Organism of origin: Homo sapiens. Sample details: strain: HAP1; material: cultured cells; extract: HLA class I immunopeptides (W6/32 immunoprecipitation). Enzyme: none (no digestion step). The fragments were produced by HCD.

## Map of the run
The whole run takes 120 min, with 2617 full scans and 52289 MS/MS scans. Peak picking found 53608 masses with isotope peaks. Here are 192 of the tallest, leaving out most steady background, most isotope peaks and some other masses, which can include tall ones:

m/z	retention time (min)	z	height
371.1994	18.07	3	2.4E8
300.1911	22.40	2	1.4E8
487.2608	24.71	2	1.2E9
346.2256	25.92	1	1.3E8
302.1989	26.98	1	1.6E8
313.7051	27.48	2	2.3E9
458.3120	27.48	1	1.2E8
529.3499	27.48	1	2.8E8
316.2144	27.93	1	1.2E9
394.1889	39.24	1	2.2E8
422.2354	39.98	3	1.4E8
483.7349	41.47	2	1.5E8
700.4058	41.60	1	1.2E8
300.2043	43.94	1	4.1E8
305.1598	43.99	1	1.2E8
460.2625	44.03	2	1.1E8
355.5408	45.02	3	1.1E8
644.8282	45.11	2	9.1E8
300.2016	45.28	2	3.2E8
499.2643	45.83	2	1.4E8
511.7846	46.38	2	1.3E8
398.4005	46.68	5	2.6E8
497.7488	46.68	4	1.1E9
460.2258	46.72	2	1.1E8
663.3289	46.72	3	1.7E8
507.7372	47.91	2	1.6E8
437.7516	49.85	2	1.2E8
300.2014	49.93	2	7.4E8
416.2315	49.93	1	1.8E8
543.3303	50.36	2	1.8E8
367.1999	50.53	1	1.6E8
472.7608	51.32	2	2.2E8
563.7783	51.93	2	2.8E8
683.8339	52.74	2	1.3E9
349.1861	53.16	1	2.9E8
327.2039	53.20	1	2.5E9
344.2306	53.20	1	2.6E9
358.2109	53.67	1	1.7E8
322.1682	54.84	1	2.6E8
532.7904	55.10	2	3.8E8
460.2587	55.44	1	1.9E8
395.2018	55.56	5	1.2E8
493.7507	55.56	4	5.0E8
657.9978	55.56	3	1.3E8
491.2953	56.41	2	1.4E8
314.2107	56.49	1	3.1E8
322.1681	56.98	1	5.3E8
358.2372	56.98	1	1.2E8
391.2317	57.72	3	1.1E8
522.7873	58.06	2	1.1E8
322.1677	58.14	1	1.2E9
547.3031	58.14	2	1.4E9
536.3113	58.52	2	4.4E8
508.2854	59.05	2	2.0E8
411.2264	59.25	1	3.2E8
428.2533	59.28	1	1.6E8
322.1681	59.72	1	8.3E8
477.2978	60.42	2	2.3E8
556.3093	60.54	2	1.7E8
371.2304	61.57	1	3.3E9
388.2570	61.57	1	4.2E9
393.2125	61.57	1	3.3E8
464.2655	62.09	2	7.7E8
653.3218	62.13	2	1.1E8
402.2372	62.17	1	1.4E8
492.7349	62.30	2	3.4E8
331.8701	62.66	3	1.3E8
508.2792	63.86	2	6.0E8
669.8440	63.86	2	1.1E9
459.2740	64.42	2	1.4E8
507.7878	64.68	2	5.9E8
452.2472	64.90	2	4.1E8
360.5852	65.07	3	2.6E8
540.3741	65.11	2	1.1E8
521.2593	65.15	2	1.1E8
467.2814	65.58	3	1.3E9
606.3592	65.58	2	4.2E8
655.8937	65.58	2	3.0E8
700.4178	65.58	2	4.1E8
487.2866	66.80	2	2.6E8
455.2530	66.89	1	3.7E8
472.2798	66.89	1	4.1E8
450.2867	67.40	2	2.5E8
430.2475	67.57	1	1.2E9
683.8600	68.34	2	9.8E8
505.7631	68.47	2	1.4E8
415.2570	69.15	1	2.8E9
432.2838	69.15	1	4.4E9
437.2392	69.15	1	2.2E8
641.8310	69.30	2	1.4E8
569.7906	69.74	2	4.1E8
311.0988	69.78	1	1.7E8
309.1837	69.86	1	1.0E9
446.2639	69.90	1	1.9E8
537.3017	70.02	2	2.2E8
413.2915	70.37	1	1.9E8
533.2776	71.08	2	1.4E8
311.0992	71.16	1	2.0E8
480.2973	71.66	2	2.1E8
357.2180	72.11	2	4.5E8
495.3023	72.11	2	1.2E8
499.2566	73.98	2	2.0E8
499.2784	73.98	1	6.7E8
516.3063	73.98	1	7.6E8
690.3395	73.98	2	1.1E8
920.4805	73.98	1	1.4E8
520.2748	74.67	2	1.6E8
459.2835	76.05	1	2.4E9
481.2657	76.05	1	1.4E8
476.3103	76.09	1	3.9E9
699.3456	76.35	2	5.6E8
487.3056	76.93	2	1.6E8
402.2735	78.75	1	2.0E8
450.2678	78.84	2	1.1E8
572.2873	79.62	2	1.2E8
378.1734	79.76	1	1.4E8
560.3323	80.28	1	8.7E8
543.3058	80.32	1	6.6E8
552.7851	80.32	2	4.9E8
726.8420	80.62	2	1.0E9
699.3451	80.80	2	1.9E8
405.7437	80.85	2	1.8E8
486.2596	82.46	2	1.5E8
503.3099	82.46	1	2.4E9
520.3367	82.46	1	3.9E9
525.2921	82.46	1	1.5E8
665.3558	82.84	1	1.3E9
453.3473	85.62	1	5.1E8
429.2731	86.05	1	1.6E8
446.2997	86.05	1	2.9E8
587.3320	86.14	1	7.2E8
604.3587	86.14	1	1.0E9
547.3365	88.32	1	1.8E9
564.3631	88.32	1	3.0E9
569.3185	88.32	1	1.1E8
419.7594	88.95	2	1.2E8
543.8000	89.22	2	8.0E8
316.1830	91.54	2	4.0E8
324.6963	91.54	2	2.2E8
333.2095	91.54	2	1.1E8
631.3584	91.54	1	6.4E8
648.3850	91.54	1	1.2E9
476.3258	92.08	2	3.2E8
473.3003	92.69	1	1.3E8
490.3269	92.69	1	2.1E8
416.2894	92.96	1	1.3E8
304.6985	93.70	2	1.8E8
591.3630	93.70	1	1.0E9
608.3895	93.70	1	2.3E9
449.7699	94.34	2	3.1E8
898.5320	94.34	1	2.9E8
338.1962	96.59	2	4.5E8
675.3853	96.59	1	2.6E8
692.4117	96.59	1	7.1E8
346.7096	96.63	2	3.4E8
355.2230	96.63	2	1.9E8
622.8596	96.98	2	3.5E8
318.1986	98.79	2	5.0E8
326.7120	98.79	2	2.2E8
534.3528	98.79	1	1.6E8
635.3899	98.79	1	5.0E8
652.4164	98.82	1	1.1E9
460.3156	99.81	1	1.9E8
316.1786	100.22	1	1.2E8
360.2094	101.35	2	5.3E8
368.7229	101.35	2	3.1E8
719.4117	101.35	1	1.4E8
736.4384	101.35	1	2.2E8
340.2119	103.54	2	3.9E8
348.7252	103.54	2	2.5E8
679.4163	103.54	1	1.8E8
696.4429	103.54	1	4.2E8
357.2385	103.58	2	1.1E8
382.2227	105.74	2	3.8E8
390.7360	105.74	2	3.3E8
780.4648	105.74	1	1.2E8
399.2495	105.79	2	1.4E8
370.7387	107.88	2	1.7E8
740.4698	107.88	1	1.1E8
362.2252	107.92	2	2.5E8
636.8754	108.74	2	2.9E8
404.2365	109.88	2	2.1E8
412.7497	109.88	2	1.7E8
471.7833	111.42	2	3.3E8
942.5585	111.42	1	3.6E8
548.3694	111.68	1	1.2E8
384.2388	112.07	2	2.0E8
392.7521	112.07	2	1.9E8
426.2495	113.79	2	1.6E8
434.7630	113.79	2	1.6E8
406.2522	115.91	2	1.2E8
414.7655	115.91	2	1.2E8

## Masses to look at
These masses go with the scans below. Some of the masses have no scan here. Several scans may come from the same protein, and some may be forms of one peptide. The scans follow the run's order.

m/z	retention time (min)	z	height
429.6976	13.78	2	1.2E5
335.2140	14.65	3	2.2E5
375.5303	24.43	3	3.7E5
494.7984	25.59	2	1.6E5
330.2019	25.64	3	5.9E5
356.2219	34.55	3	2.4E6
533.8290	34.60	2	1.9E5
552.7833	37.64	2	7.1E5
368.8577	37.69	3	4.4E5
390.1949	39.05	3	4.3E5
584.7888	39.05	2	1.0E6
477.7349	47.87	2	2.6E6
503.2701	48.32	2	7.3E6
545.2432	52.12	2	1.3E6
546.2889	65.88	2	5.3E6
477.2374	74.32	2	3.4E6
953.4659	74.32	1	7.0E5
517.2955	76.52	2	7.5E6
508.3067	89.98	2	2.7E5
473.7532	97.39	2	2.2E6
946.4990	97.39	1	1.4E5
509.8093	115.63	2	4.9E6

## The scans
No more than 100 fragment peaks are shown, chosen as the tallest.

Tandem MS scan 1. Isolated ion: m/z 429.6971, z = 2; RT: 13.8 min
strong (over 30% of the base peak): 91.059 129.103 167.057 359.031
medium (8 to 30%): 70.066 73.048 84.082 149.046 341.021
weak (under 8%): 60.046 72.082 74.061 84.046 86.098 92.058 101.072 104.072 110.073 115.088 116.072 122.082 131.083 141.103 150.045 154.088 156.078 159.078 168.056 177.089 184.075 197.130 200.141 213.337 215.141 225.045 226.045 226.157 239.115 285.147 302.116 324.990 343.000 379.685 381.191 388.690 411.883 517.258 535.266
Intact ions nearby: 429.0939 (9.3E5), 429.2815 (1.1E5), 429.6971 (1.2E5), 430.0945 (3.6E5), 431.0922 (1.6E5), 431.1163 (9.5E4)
Interpretation: HTAAPGM[+15.9949]SA
Confidence in the match: 0.90
From: Oxysterol-binding protein 2 (OSBP2, Q969R2)
Labelled peaks:
60.05 → S immonium
70.07 → P immonium
74.06 → T immonium
110.07 → H immonium
159.08 → y2-H2O
177.09 → y2
239.12 → b2
381.19 → b4
517.26 → b6-H2O
535.27 → b6

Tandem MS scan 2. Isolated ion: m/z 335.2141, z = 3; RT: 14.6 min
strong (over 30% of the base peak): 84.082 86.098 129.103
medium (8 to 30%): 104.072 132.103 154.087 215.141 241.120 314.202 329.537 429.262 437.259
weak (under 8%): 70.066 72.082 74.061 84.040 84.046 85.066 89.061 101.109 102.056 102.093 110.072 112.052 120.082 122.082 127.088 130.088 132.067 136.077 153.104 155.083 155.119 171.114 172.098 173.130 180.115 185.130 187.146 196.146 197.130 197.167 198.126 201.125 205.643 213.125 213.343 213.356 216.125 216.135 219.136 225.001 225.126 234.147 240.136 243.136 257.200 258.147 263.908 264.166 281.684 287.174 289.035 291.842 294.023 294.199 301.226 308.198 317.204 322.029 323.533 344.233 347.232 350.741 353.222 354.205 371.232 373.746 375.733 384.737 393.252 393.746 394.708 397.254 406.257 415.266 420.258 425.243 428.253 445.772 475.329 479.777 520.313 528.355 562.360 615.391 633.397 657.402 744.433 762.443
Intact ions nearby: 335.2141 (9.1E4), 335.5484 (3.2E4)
Interpretation: KELASKKSL
Confidence in the match: 0.99
From: 2-hydroxyacyl-CoA lyase 1 (HACL1, Q9UJ83)
Labelled peaks:
84.05 → E-H2O immonium
84.08 → K-NH3 immonium
86.10 → L/I immonium
101.11 → a1
102.06 → E immonium
132.10 → y1
201.13 → y2-H2O
213.13 → b4-NH3++
219.14 → y2
240.14 → b2-H2O
241.12 → b2-NH3
258.15 → b2
281.68 → y5++
287.17 → internal-ASK
308.20 → y6-H2O++
317.20 → y6++
329.54 → parent-NH3+++
344.23 → internal-SKK
347.23 → y3
353.22 → b3-H2O
354.21 → b3-NH3
371.23 → b3
373.75 → y7++
384.74 → b7-NH3++
393.25 → b7++
415.27 → internal-ASKK
425.24 → b4-NH3
428.25 → b8-NH3++
429.26 → y8-H2O++
475.33 → y4
562.36 → y5
615.39 → y6-H2O
633.40 → y6
657.40 → b6

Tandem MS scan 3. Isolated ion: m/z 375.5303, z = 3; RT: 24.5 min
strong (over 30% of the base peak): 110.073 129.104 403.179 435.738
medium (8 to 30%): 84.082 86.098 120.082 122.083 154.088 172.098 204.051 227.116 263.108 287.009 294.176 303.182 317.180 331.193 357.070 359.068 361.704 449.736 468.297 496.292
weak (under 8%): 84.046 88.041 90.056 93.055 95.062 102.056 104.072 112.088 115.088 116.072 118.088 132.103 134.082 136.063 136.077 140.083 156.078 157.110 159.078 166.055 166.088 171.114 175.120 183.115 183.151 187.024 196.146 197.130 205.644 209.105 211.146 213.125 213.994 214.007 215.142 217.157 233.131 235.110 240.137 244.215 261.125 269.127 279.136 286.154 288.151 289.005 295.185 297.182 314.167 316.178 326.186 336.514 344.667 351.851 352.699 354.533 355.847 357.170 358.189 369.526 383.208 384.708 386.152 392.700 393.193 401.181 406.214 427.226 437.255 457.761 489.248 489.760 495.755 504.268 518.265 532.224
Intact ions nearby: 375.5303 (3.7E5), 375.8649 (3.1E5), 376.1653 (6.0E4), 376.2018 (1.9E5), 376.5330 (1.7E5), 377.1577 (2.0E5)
Interpretation: RMDERPIHA
Confidence in the match: 0.99
From: Cadherin-2 (CDH2, P19022)
Labelled peaks:
84.05 → E-H2O immonium
86.10 → L/I immonium
88.04 → D immonium
90.06 → y1
102.06 → E immonium
110.07 → H immonium
112.09 → R-NH3 immonium
209.11 → y2-H2O
227.12 → y2
288.15 → b2
297.18 → y5++
344.67 → b5++
352.70 → y6-H2O++
361.70 → y6++
369.53 → parent-H2O+++
383.21 → internal-ERP
386.15 → b3-NH3
393.19 → b6++
401.18 → internal-DER
403.18 → b3
437.26 → y4
449.74 → b7++
496.29 → internal-ERPI
518.27 → b8++
532.22 → b4

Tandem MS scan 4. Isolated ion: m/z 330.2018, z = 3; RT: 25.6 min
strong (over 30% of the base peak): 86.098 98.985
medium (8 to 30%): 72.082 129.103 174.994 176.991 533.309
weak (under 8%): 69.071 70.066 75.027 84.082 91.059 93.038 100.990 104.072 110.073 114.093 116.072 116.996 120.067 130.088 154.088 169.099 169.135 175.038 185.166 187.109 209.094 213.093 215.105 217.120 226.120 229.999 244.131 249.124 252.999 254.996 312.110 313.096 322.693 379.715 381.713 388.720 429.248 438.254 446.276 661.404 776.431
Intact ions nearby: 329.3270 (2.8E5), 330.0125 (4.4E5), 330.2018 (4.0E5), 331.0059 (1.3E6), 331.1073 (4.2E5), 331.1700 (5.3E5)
Interpretation: IVDKSGRTL
Confidence in the match: 0.99
From: Methionine synthase (MTR, Q99707)
Labelled peaks:
72.08 → V immonium
84.08 → K-NH3 immonium
86.10 → L/I immonium
114.09 → y1-H2O
185.17 → a2
322.69 → y6-NH3++
379.72 → y7-H2O++
388.72 → y7++
429.25 → b8++
438.25 → y8++
446.28 → y4
533.31 → y5
661.40 → y6
776.43 → y7

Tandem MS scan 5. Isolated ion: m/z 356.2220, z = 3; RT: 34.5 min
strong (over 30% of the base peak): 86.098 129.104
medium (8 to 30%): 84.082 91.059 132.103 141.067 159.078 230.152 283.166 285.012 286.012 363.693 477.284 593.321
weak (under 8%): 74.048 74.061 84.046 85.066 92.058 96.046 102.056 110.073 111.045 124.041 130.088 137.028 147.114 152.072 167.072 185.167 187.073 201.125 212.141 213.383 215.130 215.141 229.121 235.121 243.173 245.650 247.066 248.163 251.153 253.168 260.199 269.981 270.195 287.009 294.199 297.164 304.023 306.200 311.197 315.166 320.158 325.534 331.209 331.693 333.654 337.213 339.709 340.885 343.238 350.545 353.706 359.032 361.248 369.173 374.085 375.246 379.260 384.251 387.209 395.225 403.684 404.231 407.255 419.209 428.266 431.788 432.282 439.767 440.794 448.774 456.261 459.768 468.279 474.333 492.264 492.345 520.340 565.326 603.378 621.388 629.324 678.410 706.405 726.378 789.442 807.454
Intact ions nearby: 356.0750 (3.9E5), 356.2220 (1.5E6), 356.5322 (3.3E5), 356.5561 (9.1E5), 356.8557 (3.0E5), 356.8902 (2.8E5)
Interpretation: GELRHITKL
Confidence in the match: 0.99
From: SRSF protein kinase 2 (SRPK2, P78362)
Labelled peaks:
74.06 → T immonium
84.05 → E-H2O immonium
84.08 → K-NH3 immonium
86.10 → L/I immonium
102.06 → E immonium
110.07 → H immonium
132.10 → y1
159.08 → a2
187.07 → b2
212.14 → internal-TK-H2O
215.14 → internal-IT
230.15 → internal-TK
243.17 → y2-NH3
251.15 → internal-HI
260.20 → y2
270.20 → internal-LR
294.20 → y7+++
297.16 → b5++
306.20 → y5++
337.21 → y8+++
343.24 → y3-H2O
350.55 → parent-NH3+++
353.71 → b6++
361.25 → y3
375.25 → y6-H2O++
384.25 → y6++
395.23 → b7-H2O++
404.23 → b7++
407.26 → internal-LRH
428.27 → a4
431.79 → y7-H2O++
432.28 → y7-NH3++
440.79 → y7++
456.26 → b4
459.77 → b8-NH3++
468.28 → b8++
474.33 → y4
520.34 → internal-LRHI
565.33 → a5
593.32 → b5
678.41 → a6
706.41 → b6
789.44 → b7-H2O
807.45 → b7

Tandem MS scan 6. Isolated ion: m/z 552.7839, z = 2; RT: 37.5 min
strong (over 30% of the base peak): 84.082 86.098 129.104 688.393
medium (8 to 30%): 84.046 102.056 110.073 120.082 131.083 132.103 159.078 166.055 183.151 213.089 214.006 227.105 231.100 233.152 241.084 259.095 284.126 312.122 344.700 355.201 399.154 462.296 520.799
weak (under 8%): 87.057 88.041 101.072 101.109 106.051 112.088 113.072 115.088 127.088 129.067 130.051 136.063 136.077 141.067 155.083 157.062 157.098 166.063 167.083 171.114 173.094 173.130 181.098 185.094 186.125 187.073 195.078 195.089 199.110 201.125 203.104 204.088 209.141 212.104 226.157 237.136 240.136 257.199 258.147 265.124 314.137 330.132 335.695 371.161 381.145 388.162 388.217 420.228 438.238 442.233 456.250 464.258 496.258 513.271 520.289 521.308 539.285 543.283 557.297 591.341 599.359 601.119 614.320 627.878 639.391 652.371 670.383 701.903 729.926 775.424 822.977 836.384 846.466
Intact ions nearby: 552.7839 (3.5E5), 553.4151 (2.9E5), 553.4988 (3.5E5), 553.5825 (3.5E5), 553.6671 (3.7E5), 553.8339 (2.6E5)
Interpretation: EEASPEKTTL
Confidence in the match: 0.90
From: Centrosome-associated protein 350 (CEP350, Q5VT06)
Labelled peaks:
84.05 → E-H2O immonium
84.08 → K-NH3 immonium
86.10 → L/I immonium
101.11 → K immonium
102.06 → a1
132.10 → y1
231.10 → a2
233.15 → y2
241.08 → b2-H2O
259.10 → b2
312.12 → b3-H2O
314.14 → internal-SPE
330.13 → b3
335.70 → y6-H2O++
344.70 → y6++
355.20 → internal-PEK
388.22 → y7++
399.15 → b4-H2O
442.23 → internal-SPEK
456.25 → internal-PEKT
462.30 → y4
557.30 → internal-PEKTT
591.34 → y5
670.38 → y6-H2O
688.39 → y6
775.42 → y7
846.47 → y8

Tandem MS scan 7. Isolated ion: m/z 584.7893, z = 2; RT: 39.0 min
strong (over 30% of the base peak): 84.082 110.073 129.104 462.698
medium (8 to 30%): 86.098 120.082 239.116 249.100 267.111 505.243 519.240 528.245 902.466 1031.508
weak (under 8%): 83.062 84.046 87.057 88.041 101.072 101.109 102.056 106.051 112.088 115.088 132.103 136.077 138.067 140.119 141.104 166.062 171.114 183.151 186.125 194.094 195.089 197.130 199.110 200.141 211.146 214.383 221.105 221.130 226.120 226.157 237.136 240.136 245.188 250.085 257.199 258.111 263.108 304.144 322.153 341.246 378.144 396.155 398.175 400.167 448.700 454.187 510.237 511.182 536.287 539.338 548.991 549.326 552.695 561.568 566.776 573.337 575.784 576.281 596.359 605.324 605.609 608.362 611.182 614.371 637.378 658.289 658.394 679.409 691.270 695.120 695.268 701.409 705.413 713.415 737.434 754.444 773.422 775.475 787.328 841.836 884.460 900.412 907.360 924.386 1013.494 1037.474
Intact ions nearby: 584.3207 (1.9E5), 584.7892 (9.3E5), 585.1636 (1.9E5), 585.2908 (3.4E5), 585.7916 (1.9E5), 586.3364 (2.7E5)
Interpretation: HEEDRQELL
Confidence in the match: 0.99
From: Mitogen-activated protein kinase 6 (MAPK6, Q16659)
Labelled peaks:
84.05 → E-H2O immonium
86.10 → L/I immonium
88.04 → D immonium
101.07 → Q immonium
102.06 → E immonium
110.07 → H immonium
112.09 → R-NH3 immonium
132.10 → y1
239.12 → a2
245.19 → y2
249.10 → b2-H2O
258.11 → internal-QE
267.11 → b2
378.14 → b3-H2O
396.16 → b3
398.18 → b6++
454.19 → b7-NH3++
462.70 → b7++
510.24 → b8-H2O++
511.18 → b4
519.24 → b8++
575.78 → parent-H2O++
576.28 → parent-NH3++
658.39 → y5
773.42 → y6
884.46 → y7-H2O
902.47 → y7
907.36 → b7-NH3
924.39 → b7
1013.49 → y8-H2O
1031.51 → y8
1037.47 → b8

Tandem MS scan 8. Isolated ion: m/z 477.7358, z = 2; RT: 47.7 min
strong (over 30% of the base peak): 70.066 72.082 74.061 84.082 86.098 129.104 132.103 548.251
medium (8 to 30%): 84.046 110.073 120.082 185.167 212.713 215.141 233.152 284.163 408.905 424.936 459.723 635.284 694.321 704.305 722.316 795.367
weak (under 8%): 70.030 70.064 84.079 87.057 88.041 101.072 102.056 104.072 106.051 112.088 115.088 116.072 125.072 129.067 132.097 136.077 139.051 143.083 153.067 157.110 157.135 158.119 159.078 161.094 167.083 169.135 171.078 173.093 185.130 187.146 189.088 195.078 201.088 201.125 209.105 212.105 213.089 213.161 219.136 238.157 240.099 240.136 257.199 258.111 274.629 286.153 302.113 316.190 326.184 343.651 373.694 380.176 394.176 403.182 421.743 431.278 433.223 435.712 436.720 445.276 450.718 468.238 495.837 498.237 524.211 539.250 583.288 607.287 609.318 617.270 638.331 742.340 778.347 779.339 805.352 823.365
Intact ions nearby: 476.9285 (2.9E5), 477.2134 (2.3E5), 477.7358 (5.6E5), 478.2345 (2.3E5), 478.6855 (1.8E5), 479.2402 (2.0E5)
Interpretation: REFDSSTL
Confidence in the match: 0.99
From: Protein YIPF6 (YIPF6, Q96EC8)
Labelled peaks:
74.06 → T immonium
84.05 → E-H2O immonium
86.10 → L/I immonium
88.04 → D immonium
102.06 → E immonium
112.09 → R-NH3 immonium
120.08 → F immonium
132.10 → y1
215.14 → y2-H2O
233.15 → y2
274.63 → b4++
286.15 → b2
403.18 → b7-H2O++
433.22 → b3
548.25 → b4
607.29 → a5
617.27 → b5-H2O
635.28 → b5
694.32 → a6
704.31 → b6-H2O
722.32 → b6
795.37 → a7
805.35 → b7-H2O
823.37 → b7

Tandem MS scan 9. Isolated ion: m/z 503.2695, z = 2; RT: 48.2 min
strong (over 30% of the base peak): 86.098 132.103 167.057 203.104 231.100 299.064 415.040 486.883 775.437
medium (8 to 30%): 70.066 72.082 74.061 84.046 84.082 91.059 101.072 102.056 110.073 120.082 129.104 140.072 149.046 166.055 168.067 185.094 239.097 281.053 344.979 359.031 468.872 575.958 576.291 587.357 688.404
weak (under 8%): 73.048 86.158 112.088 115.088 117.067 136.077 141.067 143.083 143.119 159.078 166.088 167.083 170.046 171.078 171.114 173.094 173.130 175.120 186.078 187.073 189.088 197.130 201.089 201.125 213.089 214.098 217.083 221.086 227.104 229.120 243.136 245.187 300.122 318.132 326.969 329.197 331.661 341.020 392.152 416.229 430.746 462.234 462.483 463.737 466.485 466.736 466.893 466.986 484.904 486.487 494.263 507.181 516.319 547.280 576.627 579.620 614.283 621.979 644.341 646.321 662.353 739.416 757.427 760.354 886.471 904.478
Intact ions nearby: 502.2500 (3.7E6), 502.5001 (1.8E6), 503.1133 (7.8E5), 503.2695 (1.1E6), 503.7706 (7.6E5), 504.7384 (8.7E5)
Interpretation: TESTARVEL
Confidence in the match: 0.99
From: Transcription elongation factor SPT5 (SUPT5H, O00267)
Labelled peaks:
72.08 → V immonium
74.06 → a1
84.05 → E-H2O immonium
86.10 → L/I immonium
102.06 → E immonium
112.09 → R-NH3 immonium
132.10 → y1
203.10 → a2
213.09 → b2-H2O
231.10 → b2
243.14 → y2-H2O
300.12 → b3-H2O
318.13 → b3
329.20 → internal-TAR
416.23 → internal-STAR
494.26 → parent-H2O++
516.32 → y4
587.36 → y5
646.32 → b6
688.40 → y6
757.43 → y7-H2O
775.44 → y7
886.47 → y8-H2O
904.48 → y8

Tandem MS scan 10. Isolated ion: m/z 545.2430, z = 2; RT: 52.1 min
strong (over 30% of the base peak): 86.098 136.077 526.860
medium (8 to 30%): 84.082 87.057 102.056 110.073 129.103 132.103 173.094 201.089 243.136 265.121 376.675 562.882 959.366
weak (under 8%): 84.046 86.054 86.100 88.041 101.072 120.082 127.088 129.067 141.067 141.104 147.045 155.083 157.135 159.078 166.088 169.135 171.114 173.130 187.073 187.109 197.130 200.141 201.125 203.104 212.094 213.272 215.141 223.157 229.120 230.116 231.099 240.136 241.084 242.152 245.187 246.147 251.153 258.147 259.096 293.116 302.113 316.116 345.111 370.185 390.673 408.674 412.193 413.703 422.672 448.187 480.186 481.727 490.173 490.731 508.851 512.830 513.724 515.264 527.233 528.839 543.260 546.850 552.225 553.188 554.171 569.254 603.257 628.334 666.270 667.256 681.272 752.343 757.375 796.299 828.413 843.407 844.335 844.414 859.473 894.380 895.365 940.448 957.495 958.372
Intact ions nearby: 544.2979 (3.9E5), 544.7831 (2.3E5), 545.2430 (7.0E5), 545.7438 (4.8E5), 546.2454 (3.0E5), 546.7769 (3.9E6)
Interpretation: unknown

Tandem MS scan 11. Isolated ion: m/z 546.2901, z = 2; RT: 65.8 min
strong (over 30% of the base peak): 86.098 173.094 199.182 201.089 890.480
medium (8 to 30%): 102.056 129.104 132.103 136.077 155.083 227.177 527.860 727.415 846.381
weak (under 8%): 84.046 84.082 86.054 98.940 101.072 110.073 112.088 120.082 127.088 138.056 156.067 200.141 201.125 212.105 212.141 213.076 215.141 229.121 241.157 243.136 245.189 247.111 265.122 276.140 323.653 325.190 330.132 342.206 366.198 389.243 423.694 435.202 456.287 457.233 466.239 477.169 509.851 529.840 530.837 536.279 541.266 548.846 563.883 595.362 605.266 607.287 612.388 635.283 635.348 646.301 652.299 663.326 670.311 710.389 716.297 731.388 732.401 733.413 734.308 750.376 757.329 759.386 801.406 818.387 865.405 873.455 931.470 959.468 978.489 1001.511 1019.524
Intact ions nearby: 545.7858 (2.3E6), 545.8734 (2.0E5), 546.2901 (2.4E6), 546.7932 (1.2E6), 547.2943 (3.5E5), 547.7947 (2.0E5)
Interpretation: IIDDVM[+15.9949]KEL
Confidence in the match: 0.99
From: Centrosomal protein of 76 kDa (CEP76, Q8TAP6)
Labelled peaks:
84.05 → E-H2O immonium
84.08 → K-NH3 immonium
86.10 → L/I immonium
102.06 → E immonium
132.10 → y1
199.18 → a2
227.18 → b2
243.14 → y2-H2O
330.13 → internal-DDV
342.21 → b3
389.24 → y3
457.23 → b4
477.17 → internal-DDVM[+15.9949]
536.28 → y4
635.35 → y5
750.38 → y6
801.41 → y7-CH4SO
865.41 → y7
978.49 → y8

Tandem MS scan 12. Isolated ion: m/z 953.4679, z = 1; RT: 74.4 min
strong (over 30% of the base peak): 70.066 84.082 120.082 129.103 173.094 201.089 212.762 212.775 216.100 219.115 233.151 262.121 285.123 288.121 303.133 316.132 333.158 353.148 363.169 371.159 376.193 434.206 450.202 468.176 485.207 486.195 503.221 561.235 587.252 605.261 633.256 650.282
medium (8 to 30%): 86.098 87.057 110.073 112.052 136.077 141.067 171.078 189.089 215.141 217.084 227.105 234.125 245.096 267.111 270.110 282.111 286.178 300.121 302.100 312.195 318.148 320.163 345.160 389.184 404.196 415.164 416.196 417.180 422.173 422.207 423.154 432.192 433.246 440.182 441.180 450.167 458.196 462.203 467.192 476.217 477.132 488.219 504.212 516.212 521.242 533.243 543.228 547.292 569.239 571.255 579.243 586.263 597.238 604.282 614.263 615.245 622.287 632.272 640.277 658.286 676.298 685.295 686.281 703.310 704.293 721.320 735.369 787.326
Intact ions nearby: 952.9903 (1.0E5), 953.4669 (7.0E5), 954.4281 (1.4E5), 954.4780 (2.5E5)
Interpretation: AESTNFATL
Confidence in the match: 0.99
From: Lysine-specific demethylase 4B (KDM4B, O94953)
Labelled peaks:
86.10 → L/I immonium
87.06 → N immonium
120.08 → F immonium
173.09 → a2
201.09 → b2
215.14 → y2-H2O
233.15 → y2
285.12 → internal-STN-H2O
286.18 → y3-H2O
288.12 → b3
303.13 → internal-STN
320.16 → internal-FAT
333.16 → internal-NFA
345.16 → internal-TNF-H2O
363.17 → internal-TNF
371.16 → b4-H2O
433.25 → y4-H2O
434.21 → internal-TNFA
450.20 → internal-STNF
485.21 → b5-H2O
547.29 → y5-H2O
622.29 → a6
632.27 → b6-H2O
633.26 → b6-NH3
650.28 → b6
703.31 → b7-H2O
704.29 → b7-NH3
721.32 → b7
735.37 → y7-H2O

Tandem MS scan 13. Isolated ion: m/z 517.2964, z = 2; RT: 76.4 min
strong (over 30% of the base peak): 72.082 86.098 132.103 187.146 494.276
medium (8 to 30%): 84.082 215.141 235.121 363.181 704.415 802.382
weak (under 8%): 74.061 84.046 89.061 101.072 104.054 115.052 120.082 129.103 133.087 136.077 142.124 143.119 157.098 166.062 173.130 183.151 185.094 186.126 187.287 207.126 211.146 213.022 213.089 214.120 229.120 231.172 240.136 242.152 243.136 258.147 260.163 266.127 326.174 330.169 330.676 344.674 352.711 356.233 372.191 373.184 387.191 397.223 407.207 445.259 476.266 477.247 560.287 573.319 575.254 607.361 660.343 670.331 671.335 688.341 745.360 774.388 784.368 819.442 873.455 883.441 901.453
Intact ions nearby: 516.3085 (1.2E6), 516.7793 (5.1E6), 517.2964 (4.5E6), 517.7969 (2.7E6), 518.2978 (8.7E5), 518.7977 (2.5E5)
Interpretation: TIDPIPHQL
Confidence in the match: 0.90
From: DNA helicase MCM8 (MCM8, Q9UJA3)
Labelled peaks:
74.06 → a1
84.05 → Q-NH3 immonium
86.10 → L/I immonium
101.07 → Q immonium
132.10 → y1
183.15 → internal-PI-CO
185.09 → internal-DP-CO
187.15 → a2
207.13 → internal-PH-CO
211.15 → internal-PI
213.09 → internal-DP
215.14 → b2
229.12 → internal-ID
235.12 → internal-PH
242.15 → y2-H2O
243.14 → y2-NH3
260.16 → y2
266.13 → internal-HQ
326.17 → internal-IDP
330.17 → b3
352.71 → y6++
363.18 → internal-PHQ
397.22 → y3
445.26 → internal-PIPH
476.27 → y4-H2O
477.25 → y4-NH3
494.28 → y4
573.32 → internal-PIPHQ
607.36 → y5
704.42 → y6
819.44 → y7

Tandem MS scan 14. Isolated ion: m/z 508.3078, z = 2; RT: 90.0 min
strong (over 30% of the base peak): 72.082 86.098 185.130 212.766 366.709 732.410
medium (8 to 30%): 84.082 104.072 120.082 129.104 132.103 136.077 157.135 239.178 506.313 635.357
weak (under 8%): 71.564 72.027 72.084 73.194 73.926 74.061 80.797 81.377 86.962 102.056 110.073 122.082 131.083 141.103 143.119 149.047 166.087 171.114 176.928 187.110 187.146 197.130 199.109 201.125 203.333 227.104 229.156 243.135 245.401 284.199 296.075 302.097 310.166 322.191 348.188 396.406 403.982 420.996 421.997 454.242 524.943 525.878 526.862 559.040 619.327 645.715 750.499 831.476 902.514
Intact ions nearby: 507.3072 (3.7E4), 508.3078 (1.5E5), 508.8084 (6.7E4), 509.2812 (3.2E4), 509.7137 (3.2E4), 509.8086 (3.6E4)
Interpretation: IAVPEARFL
Confidence in the match: 0.99
From: Lysine-specific demethylase 4B (KDM4B, O94953)
Labelled peaks:
72.08 → V immonium
86.10 → L/I immonium
102.06 → E immonium
120.08 → F immonium
132.10 → y1
143.12 → internal-AV-CO
157.14 → a2
171.11 → internal-AV
185.13 → b2
197.13 → internal-VP
199.11 → internal-PE-CO
227.10 → internal-PE
284.20 → b3
366.71 → y6++
454.24 → internal-PEAR
506.31 → y4
635.36 → y5
732.41 → y6
831.48 → y7
902.51 → y8

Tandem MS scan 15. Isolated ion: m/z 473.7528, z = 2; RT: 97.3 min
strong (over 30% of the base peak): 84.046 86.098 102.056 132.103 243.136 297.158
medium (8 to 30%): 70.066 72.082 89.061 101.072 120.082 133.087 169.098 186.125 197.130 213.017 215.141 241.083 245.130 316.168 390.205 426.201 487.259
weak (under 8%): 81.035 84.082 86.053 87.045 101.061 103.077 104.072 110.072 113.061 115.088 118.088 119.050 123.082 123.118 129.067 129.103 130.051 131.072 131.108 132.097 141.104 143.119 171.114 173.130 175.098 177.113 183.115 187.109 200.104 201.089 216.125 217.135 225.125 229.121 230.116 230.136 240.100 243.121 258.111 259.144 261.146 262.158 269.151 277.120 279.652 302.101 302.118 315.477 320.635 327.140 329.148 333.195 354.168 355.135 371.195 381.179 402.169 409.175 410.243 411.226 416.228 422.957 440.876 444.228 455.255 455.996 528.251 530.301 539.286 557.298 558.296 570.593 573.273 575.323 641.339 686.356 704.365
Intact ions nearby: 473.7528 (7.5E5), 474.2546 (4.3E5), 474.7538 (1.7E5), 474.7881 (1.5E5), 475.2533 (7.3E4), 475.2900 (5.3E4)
Interpretation: LEFPAQEL
Confidence in the match: 0.98
From: Transcription elongation factor SPT5 (SUPT5H, O00267)
Labelled peaks:
70.07 → P immonium
84.05 → E-H2O immonium
86.10 → L/I immonium
101.07 → Q immonium
102.06 → E immonium
120.08 → F immonium
132.10 → y1
141.10 → internal-PA-CO
169.10 → internal-PA
200.10 → internal-AQ
215.14 → a2
217.14 → internal-FP-CO
225.13 → b2-H2O
230.12 → internal-QE-CO
240.10 → internal-QE-H2O
243.14 → b2
245.13 → internal-FP
258.11 → internal-QE
261.15 → y2
277.12 → internal-EF
297.16 → internal-PAQ
316.17 → internal-FPA
329.15 → internal-AQE
371.20 → y3-H2O
390.21 → b3
426.20 → internal-PAQE
444.23 → internal-FPAQ
487.26 → b4
530.30 → a5
539.29 → y5-H2O
557.30 → y5
558.30 → b5
686.36 → b6
704.37 → y6

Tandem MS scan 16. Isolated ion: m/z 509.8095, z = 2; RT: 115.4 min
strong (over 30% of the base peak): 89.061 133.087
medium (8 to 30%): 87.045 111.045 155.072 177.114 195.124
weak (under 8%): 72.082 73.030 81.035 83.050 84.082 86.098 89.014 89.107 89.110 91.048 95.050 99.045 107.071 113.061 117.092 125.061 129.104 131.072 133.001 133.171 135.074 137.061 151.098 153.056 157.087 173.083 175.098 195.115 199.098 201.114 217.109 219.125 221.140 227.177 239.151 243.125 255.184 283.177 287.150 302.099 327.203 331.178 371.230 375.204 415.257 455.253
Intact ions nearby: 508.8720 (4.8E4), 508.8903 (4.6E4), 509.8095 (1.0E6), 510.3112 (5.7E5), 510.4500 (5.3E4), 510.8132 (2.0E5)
Interpretation: no reliable match

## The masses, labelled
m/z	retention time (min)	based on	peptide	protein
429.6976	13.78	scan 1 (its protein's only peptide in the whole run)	HTAAPGM[+15.9949]SA	OSBP2 (rests on one peptide)
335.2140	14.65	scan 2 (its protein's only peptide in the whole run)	KELASKKSL	HACL1 (rests on one peptide)
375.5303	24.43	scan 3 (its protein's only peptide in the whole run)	RMDERPIHA	CDH2 (rests on one peptide)
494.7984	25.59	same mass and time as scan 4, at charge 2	IVDKSGRTL	MTR
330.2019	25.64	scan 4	IVDKSGRTL	MTR
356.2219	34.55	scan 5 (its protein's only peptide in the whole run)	GELRHITKL	SRPK2 (rests on one peptide)
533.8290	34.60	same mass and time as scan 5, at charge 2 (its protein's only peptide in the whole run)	GELRHITKL	SRPK2 (rests on one peptide)
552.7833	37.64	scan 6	EEASPEKTTL	CEP350
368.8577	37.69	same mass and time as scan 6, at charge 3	EEASPEKTTL	CEP350
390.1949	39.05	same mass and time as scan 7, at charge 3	HEEDRQELL	MAPK6
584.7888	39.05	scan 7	HEEDRQELL	MAPK6
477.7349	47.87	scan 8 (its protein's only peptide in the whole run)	REFDSSTL	YIPF6 (rests on one peptide)
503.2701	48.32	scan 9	TESTARVEL	SUPT5H
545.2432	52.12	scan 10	not assigned	-
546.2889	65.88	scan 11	IIDDVM[+15.9949]KEL	CEP76
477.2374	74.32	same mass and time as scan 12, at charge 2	AESTNFATL	KDM4B
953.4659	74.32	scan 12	AESTNFATL	KDM4B
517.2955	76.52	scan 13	TIDPIPHQL	MCM8
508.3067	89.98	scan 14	IAVPEARFL	KDM4B
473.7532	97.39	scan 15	LEFPAQEL	SUPT5H
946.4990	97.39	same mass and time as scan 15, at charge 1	LEFPAQEL	SUPT5H
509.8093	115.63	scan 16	not assigned	-

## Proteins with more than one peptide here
- Scans 9 and 15: 2 peptides of Transcription elongation factor SPT5 (SUPT5H, O00267). These scans cover residues 461-468 and 728-736 of its 1087 residues.
- Scans 12 and 14: 2 peptides of Lysine-specific demethylase 4B (KDM4B, O94953). These scans cover residues 287-295 and 822-830 of its 1096 residues.